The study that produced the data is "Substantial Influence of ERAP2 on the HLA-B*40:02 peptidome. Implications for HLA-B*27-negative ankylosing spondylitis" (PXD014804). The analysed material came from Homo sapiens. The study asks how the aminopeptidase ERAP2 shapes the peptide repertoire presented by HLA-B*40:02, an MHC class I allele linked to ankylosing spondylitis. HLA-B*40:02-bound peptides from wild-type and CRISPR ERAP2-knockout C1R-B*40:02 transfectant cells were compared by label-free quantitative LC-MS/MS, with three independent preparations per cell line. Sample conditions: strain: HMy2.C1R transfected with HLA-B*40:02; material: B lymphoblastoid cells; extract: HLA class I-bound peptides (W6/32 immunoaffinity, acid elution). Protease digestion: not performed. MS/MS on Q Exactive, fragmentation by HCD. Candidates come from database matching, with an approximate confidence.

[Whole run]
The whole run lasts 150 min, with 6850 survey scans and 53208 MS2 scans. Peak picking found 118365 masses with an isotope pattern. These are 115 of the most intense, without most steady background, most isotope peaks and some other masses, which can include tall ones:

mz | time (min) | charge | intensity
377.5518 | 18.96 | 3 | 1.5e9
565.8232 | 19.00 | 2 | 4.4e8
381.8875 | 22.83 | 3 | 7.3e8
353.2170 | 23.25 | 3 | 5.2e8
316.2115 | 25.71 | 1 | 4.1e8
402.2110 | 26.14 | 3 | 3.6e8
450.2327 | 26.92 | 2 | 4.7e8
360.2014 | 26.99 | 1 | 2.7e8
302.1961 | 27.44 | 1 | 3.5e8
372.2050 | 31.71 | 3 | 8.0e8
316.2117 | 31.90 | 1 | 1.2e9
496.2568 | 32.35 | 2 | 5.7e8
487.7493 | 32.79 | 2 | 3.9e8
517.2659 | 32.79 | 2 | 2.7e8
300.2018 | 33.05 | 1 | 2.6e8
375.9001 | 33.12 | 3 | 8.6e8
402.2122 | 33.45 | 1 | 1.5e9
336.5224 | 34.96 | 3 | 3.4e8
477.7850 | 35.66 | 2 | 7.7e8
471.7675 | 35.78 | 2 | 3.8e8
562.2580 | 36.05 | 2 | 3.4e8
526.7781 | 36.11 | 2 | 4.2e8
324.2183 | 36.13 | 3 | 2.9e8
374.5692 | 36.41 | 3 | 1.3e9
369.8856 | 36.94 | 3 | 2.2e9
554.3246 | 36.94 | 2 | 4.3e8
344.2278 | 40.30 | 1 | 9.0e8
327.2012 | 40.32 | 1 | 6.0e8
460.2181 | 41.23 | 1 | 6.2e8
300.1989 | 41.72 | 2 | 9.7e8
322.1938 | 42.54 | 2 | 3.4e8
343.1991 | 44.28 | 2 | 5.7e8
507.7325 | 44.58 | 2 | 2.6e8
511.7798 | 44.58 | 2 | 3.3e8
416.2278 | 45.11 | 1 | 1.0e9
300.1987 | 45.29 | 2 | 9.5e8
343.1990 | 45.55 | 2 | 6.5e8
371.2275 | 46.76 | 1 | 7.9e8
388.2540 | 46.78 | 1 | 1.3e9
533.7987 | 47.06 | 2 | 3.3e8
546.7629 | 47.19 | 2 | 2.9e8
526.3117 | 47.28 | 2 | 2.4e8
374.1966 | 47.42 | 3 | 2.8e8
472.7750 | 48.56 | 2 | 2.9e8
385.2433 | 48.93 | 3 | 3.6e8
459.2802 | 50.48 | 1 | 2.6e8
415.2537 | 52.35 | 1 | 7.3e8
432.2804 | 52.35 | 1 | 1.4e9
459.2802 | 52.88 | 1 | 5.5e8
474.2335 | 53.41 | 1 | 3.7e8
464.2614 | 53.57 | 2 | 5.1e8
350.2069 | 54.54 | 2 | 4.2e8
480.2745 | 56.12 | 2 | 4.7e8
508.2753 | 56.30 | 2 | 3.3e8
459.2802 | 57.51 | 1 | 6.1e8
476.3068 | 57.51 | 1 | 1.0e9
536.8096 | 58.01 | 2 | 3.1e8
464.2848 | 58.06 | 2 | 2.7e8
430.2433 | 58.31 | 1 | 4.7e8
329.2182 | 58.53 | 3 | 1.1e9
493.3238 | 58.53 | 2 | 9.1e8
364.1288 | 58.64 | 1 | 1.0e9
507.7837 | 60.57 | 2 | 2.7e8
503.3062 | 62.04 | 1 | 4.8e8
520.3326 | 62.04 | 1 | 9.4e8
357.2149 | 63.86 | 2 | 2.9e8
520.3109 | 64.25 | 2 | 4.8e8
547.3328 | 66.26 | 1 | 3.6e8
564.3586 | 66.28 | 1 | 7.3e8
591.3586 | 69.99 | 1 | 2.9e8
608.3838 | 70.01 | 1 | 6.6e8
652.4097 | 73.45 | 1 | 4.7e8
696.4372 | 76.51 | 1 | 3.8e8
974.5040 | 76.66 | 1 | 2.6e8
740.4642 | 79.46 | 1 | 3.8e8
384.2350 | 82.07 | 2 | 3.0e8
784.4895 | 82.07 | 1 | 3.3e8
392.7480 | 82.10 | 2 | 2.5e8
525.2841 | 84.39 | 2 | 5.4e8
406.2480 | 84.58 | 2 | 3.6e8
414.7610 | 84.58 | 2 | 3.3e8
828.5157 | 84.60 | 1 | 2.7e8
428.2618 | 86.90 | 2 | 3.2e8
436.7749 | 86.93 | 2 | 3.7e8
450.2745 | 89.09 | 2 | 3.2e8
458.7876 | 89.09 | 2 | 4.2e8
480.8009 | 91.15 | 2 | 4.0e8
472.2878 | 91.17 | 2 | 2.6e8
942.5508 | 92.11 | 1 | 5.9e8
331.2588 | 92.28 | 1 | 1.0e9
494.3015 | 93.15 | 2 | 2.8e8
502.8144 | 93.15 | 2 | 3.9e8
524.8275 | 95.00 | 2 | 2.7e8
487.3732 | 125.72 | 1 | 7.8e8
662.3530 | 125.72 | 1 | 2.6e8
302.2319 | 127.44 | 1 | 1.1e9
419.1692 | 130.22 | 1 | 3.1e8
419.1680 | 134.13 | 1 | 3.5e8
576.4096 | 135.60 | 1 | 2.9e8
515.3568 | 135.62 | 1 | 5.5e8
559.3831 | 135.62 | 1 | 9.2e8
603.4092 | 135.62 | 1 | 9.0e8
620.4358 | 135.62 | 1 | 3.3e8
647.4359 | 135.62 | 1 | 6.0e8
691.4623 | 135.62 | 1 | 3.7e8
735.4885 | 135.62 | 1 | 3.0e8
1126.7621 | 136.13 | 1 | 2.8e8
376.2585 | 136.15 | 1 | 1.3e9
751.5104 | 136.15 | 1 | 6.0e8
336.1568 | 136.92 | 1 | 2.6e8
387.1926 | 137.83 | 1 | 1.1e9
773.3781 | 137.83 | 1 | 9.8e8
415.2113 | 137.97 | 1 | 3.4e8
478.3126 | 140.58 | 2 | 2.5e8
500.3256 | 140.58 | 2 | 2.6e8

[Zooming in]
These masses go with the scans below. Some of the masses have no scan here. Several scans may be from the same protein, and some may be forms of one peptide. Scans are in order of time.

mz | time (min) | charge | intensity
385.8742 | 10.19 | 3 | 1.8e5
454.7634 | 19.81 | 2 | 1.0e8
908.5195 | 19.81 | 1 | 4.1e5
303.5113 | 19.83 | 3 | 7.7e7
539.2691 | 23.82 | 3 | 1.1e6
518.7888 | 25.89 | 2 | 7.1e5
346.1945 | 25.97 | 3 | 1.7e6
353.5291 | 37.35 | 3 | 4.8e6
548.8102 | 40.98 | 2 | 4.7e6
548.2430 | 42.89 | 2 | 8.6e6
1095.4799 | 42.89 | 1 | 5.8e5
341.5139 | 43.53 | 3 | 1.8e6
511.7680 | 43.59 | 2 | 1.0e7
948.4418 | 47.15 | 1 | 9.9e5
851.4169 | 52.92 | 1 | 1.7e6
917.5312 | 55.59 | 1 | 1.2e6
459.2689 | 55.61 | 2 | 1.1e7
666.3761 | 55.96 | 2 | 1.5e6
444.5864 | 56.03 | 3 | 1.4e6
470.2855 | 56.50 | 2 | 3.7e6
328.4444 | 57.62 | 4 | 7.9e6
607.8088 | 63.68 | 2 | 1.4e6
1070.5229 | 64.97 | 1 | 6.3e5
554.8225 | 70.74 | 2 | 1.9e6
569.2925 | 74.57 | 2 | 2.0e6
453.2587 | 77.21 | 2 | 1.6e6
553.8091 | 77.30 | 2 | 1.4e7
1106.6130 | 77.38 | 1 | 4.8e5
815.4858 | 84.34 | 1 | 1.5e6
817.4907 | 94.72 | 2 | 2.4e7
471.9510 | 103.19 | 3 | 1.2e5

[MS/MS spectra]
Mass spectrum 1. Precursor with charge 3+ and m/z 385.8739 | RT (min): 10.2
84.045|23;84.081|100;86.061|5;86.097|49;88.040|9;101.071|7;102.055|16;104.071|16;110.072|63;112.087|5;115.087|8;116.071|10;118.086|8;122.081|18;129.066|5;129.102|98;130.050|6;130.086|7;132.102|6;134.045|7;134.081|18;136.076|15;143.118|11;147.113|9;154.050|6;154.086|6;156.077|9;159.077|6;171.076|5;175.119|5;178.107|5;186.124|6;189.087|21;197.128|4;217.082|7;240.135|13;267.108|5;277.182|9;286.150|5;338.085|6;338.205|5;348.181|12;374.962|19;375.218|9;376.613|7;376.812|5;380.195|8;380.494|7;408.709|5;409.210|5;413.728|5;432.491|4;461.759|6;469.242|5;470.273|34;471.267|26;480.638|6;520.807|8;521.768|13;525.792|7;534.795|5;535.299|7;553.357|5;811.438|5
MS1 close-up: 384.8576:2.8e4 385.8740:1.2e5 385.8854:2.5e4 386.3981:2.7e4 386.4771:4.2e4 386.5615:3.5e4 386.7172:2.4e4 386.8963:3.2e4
Matched peaks: y1 +L at 132.102, y4 +HRK at 553.357, y4++ at 277.182, y6 +EE at 811.438, y7++ +K at 470.273, y8++ +E at 534.795, b2 +SE at 217.082, y7-NH3++ at 461.759, y8-H2O++ at 525.792, a2 at 189.087, immonium E-H2O at 84.045, immonium K-NH3 at 84.081, immonium L/I at 86.097, immonium E at 102.055, immonium H at 110.072, immonium R-NH3 at 112.087, y8++ iso1 at 535.299
Best hit: SEKEEHRKL, 99%

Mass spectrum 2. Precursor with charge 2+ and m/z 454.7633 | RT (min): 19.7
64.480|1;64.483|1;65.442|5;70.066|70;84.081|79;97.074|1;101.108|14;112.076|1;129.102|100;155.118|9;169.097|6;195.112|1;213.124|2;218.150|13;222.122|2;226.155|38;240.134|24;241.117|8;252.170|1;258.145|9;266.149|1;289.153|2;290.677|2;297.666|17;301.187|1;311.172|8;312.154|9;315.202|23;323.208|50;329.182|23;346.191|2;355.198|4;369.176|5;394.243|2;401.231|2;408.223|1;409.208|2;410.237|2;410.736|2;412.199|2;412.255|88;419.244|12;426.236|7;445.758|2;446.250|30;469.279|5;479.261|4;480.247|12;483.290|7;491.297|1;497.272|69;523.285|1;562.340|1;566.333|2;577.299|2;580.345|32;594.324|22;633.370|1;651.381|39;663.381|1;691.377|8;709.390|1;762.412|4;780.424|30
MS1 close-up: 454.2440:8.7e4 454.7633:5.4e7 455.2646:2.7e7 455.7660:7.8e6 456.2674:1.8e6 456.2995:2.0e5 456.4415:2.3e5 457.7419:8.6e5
Matched peaks: y2 +KA at 218.150, y3 +P at 315.202, y4 +P at 412.255, y5 +A at 483.290, y6 +P at 580.345, y6++ at 290.677, y7 +A at 651.381, y8 +E at 780.424, b2 +KE at 258.145, b3 +A at 329.182, b4 +P at 426.236, b5 +A at 497.272, b6 +P at 594.324, b6++ at 297.666, b7 +P at 691.377, b7++ at 346.191, b8++ +K at 410.237, y4-H2O at 394.243, y8-H2O at 762.412, b2-H2O at 240.134, b2-NH3 at 241.117, b3-H2O at 311.172, b3-NH3 at 312.154, b4-H2O at 408.223, b4-NH3 at 409.208, b5-H2O at 479.261, b5-NH3 at 480.247, b6-NH3 at 577.299, b6-NH3++ at 289.153, b8-H2O++ at 401.231, a1 at 101.108, a3 at 301.187, a5 at 469.279, a6 at 566.333, a7 at 663.381, prec-H2O++ at 445.758, prec-NH3++ at 446.250, AP internal at 169.097, PP internal at 195.112, PK internal at 226.155, PAP internal at 266.149, PPK internal at 323.208, EAPA internal at 369.176, PAPPK internal at 491.297, immonium P at 70.066, immonium K-NH3 at 84.081
Best hit: KEAPAPPKA, 99%

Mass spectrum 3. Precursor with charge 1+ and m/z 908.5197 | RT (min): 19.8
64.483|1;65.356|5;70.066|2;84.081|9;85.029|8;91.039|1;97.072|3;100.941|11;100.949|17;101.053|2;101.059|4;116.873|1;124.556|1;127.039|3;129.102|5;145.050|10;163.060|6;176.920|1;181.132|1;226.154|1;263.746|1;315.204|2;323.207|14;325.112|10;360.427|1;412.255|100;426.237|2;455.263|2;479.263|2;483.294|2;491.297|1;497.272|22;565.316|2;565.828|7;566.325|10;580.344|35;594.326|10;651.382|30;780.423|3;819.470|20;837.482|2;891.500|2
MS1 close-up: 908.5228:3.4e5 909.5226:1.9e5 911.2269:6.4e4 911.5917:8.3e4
The same neutral mass as scan 2, in a different charge state and at about the same time. Recurring here: that scan's b5, b6, y3, y4, y5, y6, y7 and y8.
Matched peaks: y3 +PKA at 315.204, y4 +P at 412.255, y5 +A at 483.294, y6 +P at 580.344, y7 +A at 651.382, y8 +E at 780.423, b4 at 426.237, b5 +A at 497.272, b6 +P at 594.326, b8 +PK at 819.470, b5-H2O at 479.263, prec-NH3 at 891.500, PK internal at 226.154, PPK internal at 323.207, PAPPK internal at 491.297, immonium P at 70.066, immonium K-NH3 at 84.081
Best hit: KEAPAPPKA, 99%

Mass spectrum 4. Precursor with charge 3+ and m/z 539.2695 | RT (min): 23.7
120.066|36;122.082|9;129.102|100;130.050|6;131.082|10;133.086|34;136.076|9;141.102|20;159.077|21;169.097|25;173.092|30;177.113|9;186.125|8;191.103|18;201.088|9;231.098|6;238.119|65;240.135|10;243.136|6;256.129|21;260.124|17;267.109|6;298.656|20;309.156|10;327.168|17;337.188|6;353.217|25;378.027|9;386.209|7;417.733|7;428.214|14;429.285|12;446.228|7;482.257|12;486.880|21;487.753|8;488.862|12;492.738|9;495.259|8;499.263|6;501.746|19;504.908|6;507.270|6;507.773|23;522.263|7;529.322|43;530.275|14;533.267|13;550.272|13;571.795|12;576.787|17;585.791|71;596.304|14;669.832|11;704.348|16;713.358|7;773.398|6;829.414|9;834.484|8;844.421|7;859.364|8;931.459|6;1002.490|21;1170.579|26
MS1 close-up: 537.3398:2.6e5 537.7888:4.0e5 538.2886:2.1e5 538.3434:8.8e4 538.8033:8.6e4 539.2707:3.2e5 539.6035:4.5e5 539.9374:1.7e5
Matched peaks: no assignments
Best hit: none found

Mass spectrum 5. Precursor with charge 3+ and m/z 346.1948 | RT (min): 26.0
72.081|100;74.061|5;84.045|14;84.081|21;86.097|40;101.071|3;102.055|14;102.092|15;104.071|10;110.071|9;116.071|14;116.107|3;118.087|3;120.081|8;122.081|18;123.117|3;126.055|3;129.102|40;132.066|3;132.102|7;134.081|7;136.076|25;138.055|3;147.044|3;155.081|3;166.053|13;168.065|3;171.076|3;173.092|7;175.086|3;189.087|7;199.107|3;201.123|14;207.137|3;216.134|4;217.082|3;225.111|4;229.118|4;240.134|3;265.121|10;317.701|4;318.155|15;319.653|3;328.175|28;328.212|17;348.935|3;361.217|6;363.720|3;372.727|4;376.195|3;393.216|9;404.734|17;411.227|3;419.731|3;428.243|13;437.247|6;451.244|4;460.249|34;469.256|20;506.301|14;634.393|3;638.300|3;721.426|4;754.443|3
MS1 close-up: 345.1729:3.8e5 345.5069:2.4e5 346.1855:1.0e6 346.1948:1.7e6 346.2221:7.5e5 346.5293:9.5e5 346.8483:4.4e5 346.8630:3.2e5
Matched peaks: y1 +M[Oxidation] at 166.053, y2 +V at 265.121, y3 +K at 393.216, y4 +L at 506.301, y5 +K at 634.393, y5++ at 317.701, y6 +S at 721.426, y6++ at 361.217, y7++ +S at 404.734, y8++ +E at 469.256, b2 +VE at 229.118, y8-H2O++ at 460.249, b7-H2O at 754.443, a2 at 201.123, ES-CO internal at 189.087, SK internal at 216.134, ES internal at 217.082, immonium V at 72.081, immonium E-H2O at 84.045, immonium K-NH3 at 84.081, immonium L/I at 86.097, immonium E at 102.055
Best hit: VESSKLKVM[Oxidation], 99%

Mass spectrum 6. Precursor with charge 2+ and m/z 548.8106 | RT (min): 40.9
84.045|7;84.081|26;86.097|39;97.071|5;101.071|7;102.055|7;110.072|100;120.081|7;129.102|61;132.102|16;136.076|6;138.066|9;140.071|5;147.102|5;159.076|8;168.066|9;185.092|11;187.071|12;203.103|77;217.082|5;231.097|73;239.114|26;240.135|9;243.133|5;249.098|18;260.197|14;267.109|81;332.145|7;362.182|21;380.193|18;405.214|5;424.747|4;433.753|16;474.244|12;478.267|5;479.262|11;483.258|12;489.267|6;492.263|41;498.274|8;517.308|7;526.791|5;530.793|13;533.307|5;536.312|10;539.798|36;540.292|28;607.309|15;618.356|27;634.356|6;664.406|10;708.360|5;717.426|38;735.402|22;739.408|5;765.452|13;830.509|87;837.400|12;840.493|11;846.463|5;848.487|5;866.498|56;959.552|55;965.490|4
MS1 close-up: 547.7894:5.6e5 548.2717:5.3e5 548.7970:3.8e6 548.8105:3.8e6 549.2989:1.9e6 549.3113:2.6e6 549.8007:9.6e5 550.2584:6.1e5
Matched peaks: y1 +L at 132.102, y4 +TQR at 517.308, y5 +T at 618.356, y6 +V at 717.426, y7 +L at 830.509, y8 +E at 959.552, b2 +HE at 267.109, b3 +L at 380.193, b4 +V at 479.262, b4++ at 240.135, b7++ +TTQ at 405.214, b8++ +R at 483.258, b2-H2O at 249.098, b3-H2O at 362.182, a2 at 239.114, prec-H2O++ at 539.798, prec-NH3++ at 540.292, TT-H2O internal at 185.092, TT internal at 203.103, EL internal at 243.133, immonium E-H2O at 84.045, immonium L/I at 86.097, immonium Q at 101.071, immonium E at 102.055, immonium H at 110.072
Best hit: HELVTTQRL, 99%
Apparently also in the isolation window: TETTKFEKL [z=2] - b2 at 231.097, y2 at 260.197, b3 at 332.145, y4 at 536.312, y5 at 664.406, b6 at 708.360, y6 at 765.452, b7 at 837.400, y7 at 866.498, b8 at 965.490

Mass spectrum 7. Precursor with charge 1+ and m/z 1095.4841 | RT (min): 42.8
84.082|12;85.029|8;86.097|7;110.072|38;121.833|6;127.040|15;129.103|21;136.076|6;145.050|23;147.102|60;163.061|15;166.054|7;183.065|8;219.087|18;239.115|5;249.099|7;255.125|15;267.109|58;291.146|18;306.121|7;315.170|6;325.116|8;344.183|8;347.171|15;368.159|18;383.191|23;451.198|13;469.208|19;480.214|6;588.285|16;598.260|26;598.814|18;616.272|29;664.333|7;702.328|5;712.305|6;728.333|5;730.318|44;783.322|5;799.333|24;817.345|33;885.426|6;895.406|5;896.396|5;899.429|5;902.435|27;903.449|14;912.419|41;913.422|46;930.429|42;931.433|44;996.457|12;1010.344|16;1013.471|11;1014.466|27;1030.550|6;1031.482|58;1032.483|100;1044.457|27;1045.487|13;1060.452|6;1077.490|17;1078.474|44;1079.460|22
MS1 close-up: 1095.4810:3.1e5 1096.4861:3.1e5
Matched peaks: y1 +M[Oxidation] at 166.054, y4 +NSI at 480.214, y6 +TF at 728.333, b2 +HE at 267.109, b3 +T at 368.159, b4 +T at 469.208, b5 +F at 616.272, b6 +N at 730.318, b7 +S at 817.345, b8 +I at 930.429, y6-CH4SO at 664.333, b4-H2O at 451.198, b5-H2O at 598.260, b6-H2O at 712.305, b7-H2O at 799.333, b8-H2O at 912.419, b8-NH3 at 913.422, a2 at 239.115, a6 at 702.328, a8 at 902.435, prec-CH4SO at 1031.482, NSI internal at 315.170, immonium L/I at 86.097, immonium H at 110.072, b8 iso1 at 931.433
Best hit: HETTFNSIM[Oxidation], 90%

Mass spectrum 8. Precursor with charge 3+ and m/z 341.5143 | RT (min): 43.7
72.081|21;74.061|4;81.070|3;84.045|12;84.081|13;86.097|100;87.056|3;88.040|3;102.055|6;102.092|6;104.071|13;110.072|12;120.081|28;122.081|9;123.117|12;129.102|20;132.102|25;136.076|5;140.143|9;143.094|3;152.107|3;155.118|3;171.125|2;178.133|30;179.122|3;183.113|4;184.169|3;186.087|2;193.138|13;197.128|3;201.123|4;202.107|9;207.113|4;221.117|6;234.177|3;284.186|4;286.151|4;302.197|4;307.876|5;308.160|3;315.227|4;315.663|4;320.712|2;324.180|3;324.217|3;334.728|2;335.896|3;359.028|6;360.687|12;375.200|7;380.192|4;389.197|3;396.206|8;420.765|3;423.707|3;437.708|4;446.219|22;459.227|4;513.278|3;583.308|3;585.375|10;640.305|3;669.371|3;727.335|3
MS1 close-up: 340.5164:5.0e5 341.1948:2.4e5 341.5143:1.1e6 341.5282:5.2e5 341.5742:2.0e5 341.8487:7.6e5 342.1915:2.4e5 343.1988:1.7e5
Matched peaks: y1 +L at 132.102, b2 +RE at 286.151, b5++ +KES at 315.663, b6++ +F at 389.197, b7++ +N at 446.219, y3-H2O at 375.200, b6-H2O++ at 380.192, b7-NH3++ at 437.708, immonium E-H2O at 84.045, immonium K-NH3 at 84.081, immonium L/I at 86.097, immonium N at 87.056, immonium E at 102.055, immonium F at 120.081
Best hit: REKESFNL, 90%

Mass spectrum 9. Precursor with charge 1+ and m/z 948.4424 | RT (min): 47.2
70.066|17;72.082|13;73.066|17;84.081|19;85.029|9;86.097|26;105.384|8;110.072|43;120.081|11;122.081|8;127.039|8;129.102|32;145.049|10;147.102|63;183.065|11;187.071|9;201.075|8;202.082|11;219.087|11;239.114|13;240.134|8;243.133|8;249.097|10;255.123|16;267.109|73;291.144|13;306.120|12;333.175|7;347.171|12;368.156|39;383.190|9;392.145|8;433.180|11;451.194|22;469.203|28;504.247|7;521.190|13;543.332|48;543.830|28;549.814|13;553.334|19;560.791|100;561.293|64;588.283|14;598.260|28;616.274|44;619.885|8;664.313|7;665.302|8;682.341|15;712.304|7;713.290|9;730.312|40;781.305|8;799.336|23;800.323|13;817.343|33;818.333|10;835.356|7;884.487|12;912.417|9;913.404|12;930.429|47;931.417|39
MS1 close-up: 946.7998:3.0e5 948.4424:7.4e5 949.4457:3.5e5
Compared with scan 7, this peptide measures about 147.04 Da lighter. The peaks in common include that scan's b2, b3, b4, b5, b6 and b7. Moved by the same mass: that scan's y4 to 333.175 (y3 here).
Matched peaks: y3 +NSI at 333.175, y6 +TTF at 682.341, b2 +HE at 267.109, b3 +T at 368.156, b4 +T at 469.203, b5 +F at 616.274, b6 +N at 730.312, b7 +S at 817.343, b4-H2O at 451.194, b5-H2O at 598.260, b6-H2O at 712.304, b6-NH3 at 713.290, b7-H2O at 799.336, b7-NH3 at 800.323, a2 at 239.114, prec-H2O at 930.429, prec-NH3 at 931.417, NS internal at 202.082, immonium L/I at 86.097, immonium H at 110.072, immonium F at 120.081
Best hit: HETTFNSI, 99%

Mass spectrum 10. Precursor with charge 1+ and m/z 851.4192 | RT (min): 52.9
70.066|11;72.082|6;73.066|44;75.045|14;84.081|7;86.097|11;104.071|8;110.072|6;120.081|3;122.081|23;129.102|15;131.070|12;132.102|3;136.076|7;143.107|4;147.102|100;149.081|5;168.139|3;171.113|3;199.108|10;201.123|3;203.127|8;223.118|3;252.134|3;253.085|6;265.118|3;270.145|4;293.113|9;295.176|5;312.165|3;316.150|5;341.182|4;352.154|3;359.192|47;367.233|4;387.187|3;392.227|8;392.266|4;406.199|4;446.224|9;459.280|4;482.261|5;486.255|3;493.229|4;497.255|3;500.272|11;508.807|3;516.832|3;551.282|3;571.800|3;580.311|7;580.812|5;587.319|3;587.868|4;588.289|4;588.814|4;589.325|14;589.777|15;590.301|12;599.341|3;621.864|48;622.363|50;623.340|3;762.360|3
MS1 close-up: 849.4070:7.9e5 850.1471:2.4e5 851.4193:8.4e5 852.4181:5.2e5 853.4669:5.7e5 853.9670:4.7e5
Matched peaks: y4 at 359.192, y5 +S at 446.224, b2 +YE at 293.113, b3 +L at 406.199, b4 +S at 493.229, b7 +PTA at 762.360, y4-H2O at 341.182, a2 at 265.118, immonium P at 70.066, immonium L/I at 86.097, immonium Y at 136.076
Best hit: YELSPTAA, 85%

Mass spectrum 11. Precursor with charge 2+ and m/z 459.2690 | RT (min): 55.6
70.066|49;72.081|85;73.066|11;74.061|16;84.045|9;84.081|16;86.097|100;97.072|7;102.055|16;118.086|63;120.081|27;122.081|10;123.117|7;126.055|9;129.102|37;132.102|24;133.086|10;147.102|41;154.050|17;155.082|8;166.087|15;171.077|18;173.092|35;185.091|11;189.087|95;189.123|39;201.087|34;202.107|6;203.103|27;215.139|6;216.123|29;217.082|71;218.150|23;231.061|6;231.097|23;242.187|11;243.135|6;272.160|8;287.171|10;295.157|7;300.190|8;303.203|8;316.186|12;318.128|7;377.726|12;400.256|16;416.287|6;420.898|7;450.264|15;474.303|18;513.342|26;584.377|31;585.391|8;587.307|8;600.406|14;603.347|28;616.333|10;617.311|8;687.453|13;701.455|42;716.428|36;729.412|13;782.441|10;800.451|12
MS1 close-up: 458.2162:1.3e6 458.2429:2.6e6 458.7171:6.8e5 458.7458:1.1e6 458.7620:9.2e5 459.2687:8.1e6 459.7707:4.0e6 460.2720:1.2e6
Matched peaks: y1 +V at 118.086, y2 +A at 189.123, y6 at 600.406, y7 +T at 701.455, b2 +SE at 217.082, b3 +T at 318.128, b6 +GKL at 616.333, b7 +L at 729.412, b8 +A at 800.451, b8-H2O at 782.441, a2 at 189.087, prec-H2O++ at 450.264, ET-CO internal at 203.103, ET internal at 231.097, KL internal at 242.187, TGK internal at 287.171, TGKL internal at 400.256, immonium V at 72.081, immonium T at 74.061, immonium E-H2O at 84.045, immonium K-NH3 at 84.081, immonium L/I at 86.097, immonium E at 102.055
Best hit: SETGKLLAV, 99%

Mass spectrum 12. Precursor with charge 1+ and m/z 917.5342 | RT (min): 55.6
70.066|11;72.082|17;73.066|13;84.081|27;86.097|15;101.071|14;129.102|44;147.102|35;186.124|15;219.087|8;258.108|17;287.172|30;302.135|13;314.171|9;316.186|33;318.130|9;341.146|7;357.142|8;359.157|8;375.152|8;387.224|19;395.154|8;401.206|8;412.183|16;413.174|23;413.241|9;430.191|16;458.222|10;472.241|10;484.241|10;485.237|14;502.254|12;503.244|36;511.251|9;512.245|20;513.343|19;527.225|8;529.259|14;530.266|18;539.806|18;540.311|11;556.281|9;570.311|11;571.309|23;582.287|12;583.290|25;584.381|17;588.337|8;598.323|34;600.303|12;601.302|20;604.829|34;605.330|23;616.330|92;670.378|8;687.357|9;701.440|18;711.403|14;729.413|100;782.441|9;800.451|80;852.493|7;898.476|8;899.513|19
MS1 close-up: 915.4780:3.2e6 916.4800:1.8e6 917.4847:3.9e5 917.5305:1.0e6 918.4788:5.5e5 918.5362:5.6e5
The same neutral mass as scan 11, in a different charge state and at about the same time. Shared peaks include scan 11's b3, b6, b7 and b8.
Matched peaks: b3 +SET at 318.130, b4 +G at 375.152, b5 +K at 503.244, b6 +L at 616.330, b7 +L at 729.413, b8 +A at 800.451, b4-H2O at 357.142, b5-H2O at 485.237, b6-H2O at 598.323, b7-H2O at 711.403, b8-H2O at 782.441, a6 at 588.337, prec-H2O at 899.513, TGK internal at 287.172, immonium V at 72.082, immonium K-NH3 at 84.081, immonium L/I at 86.097
Best hit: SETGKLLAV, 99%

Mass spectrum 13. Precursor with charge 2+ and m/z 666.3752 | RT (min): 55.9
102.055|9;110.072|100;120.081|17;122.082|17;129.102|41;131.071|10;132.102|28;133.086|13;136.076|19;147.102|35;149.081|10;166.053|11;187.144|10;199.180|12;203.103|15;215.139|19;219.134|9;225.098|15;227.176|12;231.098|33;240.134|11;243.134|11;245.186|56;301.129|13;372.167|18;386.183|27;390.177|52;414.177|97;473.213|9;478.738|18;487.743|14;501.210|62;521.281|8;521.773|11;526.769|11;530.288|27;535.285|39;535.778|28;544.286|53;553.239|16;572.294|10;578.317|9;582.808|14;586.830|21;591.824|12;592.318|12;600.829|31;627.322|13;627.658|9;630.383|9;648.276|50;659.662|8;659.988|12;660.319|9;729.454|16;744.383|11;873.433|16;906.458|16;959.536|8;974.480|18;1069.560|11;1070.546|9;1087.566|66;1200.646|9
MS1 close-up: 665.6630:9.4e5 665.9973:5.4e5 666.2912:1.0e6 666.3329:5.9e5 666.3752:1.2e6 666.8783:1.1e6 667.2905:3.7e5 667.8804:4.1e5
Matched peaks: y1 +L at 132.102, y2 +L at 245.186, b6 at 744.383, b7 +E at 873.433, b8 +T at 974.480, b8++ at 487.743, b9 +L at 1087.566, b9++ at 544.286, b10 +L at 1200.646, b10++ at 600.829, y2-H2O at 227.176, b2-H2O at 240.134, b8-H2O++ at 478.738, b9-H2O at 1069.560, b9-NH3 at 1070.546, b9-H2O++ at 535.285, b9-NH3++ at 535.778, b10-H2O++ at 591.824, b10-NH3++ at 592.318, immonium E at 102.055
Best hit: KEKTEQETLLL, 99%

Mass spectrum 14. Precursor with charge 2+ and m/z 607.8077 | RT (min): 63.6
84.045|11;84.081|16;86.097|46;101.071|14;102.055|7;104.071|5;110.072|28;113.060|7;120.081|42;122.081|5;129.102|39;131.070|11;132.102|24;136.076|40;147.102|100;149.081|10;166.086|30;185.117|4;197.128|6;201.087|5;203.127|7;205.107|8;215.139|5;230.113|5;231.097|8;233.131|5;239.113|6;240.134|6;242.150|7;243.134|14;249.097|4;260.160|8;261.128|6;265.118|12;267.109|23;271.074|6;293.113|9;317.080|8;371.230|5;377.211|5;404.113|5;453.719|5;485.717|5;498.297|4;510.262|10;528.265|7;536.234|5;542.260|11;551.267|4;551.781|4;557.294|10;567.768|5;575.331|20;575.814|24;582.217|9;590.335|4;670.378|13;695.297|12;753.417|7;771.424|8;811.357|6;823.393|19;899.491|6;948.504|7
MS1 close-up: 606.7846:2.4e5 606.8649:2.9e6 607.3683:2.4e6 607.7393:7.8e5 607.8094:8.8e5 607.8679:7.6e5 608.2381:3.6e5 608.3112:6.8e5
Matched peaks: y1 +I at 132.102, y8 at 948.504, b2 +HE at 267.109, b5 +AED at 582.217, b6 +L at 695.297, b7 +K at 823.393, b8++ +M[Oxidation] at 485.717, b9++ +L at 542.260, b2-H2O at 249.097, a2 at 239.113, immonium E-H2O at 84.045, immonium K-NH3 at 84.081, immonium L/I at 86.097, immonium E at 102.055, immonium H at 110.072
Best hit: HEAEDLKM[Oxidation]LI, 99%

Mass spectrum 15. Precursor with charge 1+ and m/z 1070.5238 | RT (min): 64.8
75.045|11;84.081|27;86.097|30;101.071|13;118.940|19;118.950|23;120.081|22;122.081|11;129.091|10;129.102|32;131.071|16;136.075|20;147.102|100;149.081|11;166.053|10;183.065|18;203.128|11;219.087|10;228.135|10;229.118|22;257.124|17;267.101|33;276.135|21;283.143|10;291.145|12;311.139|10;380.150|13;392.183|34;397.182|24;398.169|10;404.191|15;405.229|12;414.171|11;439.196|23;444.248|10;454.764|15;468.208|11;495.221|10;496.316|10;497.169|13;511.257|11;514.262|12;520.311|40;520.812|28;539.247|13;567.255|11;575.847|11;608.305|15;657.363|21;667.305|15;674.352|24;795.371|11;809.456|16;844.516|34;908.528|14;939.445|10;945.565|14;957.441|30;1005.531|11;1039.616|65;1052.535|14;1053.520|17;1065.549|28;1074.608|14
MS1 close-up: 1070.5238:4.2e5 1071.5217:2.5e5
Matched peaks: b2 +VE at 229.118, b3 +Y at 392.183, b4 +F at 539.247, b5 +Q at 667.305, b6 +Q at 795.371, y5-H2O at 514.262, a4 at 511.257, immonium Q at 101.071, immonium F at 120.081, immonium Y at 136.075
Best hit: VEYFQQSAV, 90%

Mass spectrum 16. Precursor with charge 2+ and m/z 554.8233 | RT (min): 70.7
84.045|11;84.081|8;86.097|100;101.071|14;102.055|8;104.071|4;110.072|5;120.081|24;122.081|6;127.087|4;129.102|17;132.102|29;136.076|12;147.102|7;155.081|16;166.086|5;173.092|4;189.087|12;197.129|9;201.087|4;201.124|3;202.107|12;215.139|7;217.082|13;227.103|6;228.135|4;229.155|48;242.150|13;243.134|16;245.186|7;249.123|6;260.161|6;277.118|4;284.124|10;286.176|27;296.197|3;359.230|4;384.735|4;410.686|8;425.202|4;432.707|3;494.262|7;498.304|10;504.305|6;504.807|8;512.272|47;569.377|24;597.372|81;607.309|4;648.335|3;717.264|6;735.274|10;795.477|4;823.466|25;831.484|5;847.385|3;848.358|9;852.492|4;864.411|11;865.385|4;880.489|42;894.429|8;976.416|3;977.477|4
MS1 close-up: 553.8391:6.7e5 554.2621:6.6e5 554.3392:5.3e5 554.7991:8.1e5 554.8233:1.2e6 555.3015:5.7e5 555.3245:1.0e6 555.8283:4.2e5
Matched peaks: y1 +L at 132.102, y2 +P at 229.155, y3 +G at 286.176, y5 +PE at 512.272, b4 at 498.304, b5 +V at 597.372, b7 +PE at 823.466, b8 +G at 880.489, y5-H2O at 494.262, a5 at 569.377, a7 at 795.477, a8 at 852.492, GP-CO internal at 127.087, GP internal at 155.081, VP internal at 197.129, PE internal at 227.103, PEG internal at 284.124, immonium E-H2O at 84.045, immonium L/I at 86.097, immonium E at 102.055
Best hit: REVLVPEGPL, 95%

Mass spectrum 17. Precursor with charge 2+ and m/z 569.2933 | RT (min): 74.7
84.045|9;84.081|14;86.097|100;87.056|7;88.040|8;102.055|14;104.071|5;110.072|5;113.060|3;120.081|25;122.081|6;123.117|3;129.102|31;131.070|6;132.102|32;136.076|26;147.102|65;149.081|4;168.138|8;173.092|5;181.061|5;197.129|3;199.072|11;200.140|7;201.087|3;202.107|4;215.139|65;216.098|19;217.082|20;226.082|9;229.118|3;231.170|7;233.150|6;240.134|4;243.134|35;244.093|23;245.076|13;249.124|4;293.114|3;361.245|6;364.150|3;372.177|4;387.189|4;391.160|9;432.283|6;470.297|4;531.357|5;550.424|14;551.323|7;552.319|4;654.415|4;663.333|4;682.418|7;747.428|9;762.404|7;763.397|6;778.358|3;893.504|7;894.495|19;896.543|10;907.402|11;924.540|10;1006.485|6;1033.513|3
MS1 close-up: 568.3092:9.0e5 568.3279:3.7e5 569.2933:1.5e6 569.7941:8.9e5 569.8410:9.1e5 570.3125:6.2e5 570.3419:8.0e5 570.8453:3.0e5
Matched peaks: y1 +L at 132.102, y2 +T at 233.150, y3 +K at 361.245, y4 +A at 432.283, y5 +V at 531.357, y7 +SE at 747.428, y8 +F at 894.495, b2 +NE at 244.093, b3 +F at 391.160, b9 at 1006.485, y2-H2O at 215.139, b2-H2O at 226.082, a1 at 87.056, a2 at 216.098, SE-H2O internal at 199.072, AK internal at 200.140, SE internal at 217.082, EV internal at 229.118, EFS internal at 364.150, SEVA internal at 387.189, immonium E-H2O at 84.045, immonium K-NH3 at 84.081, immonium L/I at 86.097, immonium E at 102.055, immonium F at 120.081
Best hit: NEFSEVAKTL, 99%

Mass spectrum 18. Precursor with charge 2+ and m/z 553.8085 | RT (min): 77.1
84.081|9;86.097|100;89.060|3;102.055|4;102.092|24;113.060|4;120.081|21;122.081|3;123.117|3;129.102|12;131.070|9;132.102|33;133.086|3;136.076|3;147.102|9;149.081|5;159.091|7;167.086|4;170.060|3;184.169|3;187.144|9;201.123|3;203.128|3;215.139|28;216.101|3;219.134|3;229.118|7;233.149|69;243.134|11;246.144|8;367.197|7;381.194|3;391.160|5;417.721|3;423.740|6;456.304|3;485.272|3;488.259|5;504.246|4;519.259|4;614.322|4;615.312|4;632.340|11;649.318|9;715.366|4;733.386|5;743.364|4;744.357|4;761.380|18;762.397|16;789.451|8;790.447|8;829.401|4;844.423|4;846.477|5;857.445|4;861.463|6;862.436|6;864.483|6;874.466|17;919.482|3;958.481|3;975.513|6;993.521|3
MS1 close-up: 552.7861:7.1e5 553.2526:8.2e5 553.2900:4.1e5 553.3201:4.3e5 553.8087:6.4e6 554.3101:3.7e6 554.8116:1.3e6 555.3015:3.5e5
Matched peaks: y1 +L at 132.102, y2 +T at 233.149, y7 at 864.483, y8 +E at 993.521, b2 +LE at 243.134, b4 +KN at 485.272, b5 +E at 614.322, b6 +F at 761.380, b6++ at 381.194, b7 +I at 874.466, b8 +T at 975.513, b8++ at 488.259, y7-H2O at 846.477, y7-H2O++ at 423.740, b6-H2O at 743.364, b6-NH3 at 744.357, b7-NH3 at 857.445, b8-NH3 at 958.481, a2 at 215.139, a6 at 733.386, NEF internal at 391.160, NEFI internal at 504.246, KNEF internal at 519.259, immonium K-NH3 at 84.081, immonium L/I at 86.097, immonium E at 102.055, immonium F at 120.081
Best hit: LEKNEFITL, 99%

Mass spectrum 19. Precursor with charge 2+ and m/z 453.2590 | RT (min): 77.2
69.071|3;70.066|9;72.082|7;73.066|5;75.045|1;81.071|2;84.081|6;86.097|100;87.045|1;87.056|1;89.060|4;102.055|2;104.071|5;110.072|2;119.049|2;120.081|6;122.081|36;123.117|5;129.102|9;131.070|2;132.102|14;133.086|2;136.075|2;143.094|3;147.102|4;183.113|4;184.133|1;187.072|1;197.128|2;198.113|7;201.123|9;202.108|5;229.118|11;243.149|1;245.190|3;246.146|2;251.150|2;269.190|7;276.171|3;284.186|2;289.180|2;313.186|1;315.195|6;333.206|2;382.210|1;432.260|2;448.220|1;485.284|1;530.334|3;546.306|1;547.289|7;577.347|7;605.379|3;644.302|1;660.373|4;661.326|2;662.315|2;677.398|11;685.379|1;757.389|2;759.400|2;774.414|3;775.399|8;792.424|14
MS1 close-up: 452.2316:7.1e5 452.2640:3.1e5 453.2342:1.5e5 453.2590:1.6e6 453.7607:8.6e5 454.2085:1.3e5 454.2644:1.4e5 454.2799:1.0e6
Matched peaks: y1 +L at 132.102, y2 +N at 246.146, y5 +KGV at 530.334, y6 +F at 677.398, y7 +D at 792.424, b2 +ID at 229.118, b6 at 660.373, b7 +N at 774.414, y7-NH3 at 775.399, b7-NH3 at 757.389, a2 at 201.123, FK internal at 276.171, FKGV internal at 432.260, DFKG internal at 448.220, immonium V at 72.082, immonium K-NH3 at 84.081, immonium L/I at 86.097, immonium N at 87.056, immonium F at 120.081
Best hit: IDFKGVNL, 50%; LDERFLL, 45%
The fragments do not clearly separate these candidates.

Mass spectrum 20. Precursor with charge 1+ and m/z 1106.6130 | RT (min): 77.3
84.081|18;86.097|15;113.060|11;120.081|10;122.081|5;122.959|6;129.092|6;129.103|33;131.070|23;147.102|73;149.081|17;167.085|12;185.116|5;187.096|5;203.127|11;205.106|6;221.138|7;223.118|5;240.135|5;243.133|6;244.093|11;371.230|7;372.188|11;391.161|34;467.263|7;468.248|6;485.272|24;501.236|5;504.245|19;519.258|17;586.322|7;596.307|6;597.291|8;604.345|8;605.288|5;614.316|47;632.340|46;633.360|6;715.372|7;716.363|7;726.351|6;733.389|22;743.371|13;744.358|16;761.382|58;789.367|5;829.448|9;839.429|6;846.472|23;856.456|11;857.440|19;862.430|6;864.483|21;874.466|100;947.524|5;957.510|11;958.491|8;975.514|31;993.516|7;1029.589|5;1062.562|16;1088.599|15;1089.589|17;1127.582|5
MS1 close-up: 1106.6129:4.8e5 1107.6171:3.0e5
The same neutral mass as scan 18, at another charge and at about the same time. Recurring here: that scan's b2, b4, b5, b6, b7, b8, y7 and y8.
Matched peaks: y7 at 864.483, y8 +E at 993.516, b2 +LE at 243.133, b3 +K at 371.230, b4 +N at 485.272, b5 +E at 614.316, b6 +F at 761.382, b7 +I at 874.466, b8 +T at 975.514, y7-H2O at 846.472, b4-H2O at 467.263, b4-NH3 at 468.248, b5-H2O at 596.307, b5-NH3 at 597.291, b6-H2O at 743.371, b6-NH3 at 744.358, b7-H2O at 856.456, b7-NH3 at 857.440, b8-H2O at 957.510, b8-NH3 at 958.491, a5 at 586.322, a6 at 733.389, a8 at 947.524, prec-H2O at 1088.599, prec-NH3 at 1089.589, NE internal at 244.093, EKN internal at 372.188, NEF internal at 391.161, NEFI internal at 504.245, KNEF internal at 519.258, immonium K-NH3 at 84.081, immonium L/I at 86.097, immonium F at 120.081
Best hit: LEKNEFITL, 99%

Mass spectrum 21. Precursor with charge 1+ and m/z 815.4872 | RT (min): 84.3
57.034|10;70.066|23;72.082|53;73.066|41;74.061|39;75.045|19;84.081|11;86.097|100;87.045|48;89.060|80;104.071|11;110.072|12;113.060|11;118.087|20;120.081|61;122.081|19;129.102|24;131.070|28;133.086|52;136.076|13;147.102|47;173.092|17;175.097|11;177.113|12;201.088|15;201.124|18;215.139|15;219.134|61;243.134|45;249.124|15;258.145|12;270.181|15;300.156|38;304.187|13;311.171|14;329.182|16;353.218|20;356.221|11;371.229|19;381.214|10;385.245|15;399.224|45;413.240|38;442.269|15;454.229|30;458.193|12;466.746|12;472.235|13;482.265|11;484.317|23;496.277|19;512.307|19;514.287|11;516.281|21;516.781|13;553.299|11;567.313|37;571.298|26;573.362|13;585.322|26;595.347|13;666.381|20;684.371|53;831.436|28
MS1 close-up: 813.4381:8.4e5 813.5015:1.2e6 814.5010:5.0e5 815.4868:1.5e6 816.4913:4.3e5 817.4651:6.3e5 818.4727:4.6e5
Matched peaks: y3 +TAL at 304.187, y6 +IGV at 573.362, b2 +IE at 243.134, b3 +I at 356.221, b4 +G at 413.240, b5 +V at 512.307, y4-H2O at 385.245, y5-H2O at 442.269, b6-H2O at 595.347, b7-H2O at 666.381, a2 at 215.139, a5 at 484.317, GVT internal at 258.145, IGV internal at 270.181, EIG internal at 300.156, GVTA internal at 329.182, IGVT internal at 371.229, EIGV internal at 399.224, immonium V at 72.082, immonium T at 74.061, immonium L/I at 86.097
Best hit: IEIGVTAL, 98%

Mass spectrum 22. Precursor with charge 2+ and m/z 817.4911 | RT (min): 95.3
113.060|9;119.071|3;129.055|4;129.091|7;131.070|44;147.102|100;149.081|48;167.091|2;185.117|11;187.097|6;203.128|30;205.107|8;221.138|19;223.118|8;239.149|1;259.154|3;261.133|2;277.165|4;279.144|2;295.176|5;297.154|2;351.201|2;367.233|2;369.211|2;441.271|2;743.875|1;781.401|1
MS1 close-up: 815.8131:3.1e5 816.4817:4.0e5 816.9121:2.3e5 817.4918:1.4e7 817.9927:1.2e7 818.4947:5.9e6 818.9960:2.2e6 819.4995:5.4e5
Matched peaks: no assignments
Best hit: not identified

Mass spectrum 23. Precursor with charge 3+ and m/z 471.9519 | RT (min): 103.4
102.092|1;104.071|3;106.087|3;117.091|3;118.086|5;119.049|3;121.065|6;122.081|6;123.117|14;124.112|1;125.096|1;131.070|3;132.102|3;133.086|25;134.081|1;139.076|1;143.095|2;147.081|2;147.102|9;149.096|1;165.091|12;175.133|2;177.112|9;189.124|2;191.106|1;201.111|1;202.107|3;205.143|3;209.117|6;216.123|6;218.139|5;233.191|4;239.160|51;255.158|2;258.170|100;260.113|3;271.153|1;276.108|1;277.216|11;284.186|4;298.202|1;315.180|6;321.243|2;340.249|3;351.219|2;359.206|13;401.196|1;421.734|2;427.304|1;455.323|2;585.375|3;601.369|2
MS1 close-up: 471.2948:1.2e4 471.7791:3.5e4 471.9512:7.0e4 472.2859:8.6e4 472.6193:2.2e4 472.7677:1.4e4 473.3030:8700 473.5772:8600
Matched peaks: no assignments
Best hit: none found

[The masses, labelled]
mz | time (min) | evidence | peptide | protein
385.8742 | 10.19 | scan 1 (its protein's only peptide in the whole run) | SEKEEHRKL | TAF1A (rests on one peptide)
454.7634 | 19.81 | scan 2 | KEAPAPPKA | RPL23A
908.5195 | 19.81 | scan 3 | KEAPAPPKA | RPL23A
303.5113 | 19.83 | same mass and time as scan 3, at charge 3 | KEAPAPPKA | RPL23A
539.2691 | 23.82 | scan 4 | unknown | -
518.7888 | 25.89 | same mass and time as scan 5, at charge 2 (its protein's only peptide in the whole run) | VESSKLKVM[Oxidation] | MAGEH1 (rests on one peptide)
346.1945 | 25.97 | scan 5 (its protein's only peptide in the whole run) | VESSKLKVM[Oxidation] | MAGEH1 (rests on one peptide)
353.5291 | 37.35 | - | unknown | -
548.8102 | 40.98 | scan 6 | HELVTTQRL | HAUS8
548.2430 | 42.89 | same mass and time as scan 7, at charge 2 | HETTFNSIM[Oxidation] | ACTG1 (or a close relative)
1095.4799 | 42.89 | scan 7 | HETTFNSIM[Oxidation] | ACTG1 (or a close relative)
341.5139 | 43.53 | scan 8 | REKESFNL | RNF40
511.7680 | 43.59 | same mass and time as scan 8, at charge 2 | REKESFNL | RNF40
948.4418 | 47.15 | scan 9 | HETTFNSI | ACTG1 (or a close relative)
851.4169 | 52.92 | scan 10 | YELSPTAA | PSMB2
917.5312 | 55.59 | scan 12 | SETGKLLAV | DDX52
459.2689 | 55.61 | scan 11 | SETGKLLAV | DDX52
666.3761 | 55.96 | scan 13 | KEKTEQETLLL | SPAG5
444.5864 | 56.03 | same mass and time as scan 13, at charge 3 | KEKTEQETLLL | SPAG5
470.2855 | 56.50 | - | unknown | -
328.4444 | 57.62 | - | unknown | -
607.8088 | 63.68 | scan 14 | HEAEDLKM[Oxidation]LI | TIPIN
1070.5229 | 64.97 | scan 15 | VEYFQQSAV | ZBED1
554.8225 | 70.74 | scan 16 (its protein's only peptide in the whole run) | REVLVPEGPL | IGSF8 (rests on one peptide)
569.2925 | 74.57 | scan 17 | NEFSEVAKTL | FBXO5
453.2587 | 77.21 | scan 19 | IDFKGVNL (uncertain) | DDX52, if the peptide is right
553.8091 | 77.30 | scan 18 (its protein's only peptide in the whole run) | LEKNEFITL | PAPOLA (or a close relative) (rests on one peptide)
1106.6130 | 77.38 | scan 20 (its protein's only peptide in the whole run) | LEKNEFITL | PAPOLA (or a close relative) (rests on one peptide)
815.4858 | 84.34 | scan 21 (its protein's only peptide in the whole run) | IEIGVTAL | NEURL4 (rests on one peptide)
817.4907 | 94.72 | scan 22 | unknown | -
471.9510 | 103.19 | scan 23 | unknown | -

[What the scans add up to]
- Scans 7 and 9: 2 peptides of Actin, cytoplasmic 2 (ACTG1, P63261). These scans cover residues 275-283 of its 375 residues. Each could also come from a close relative.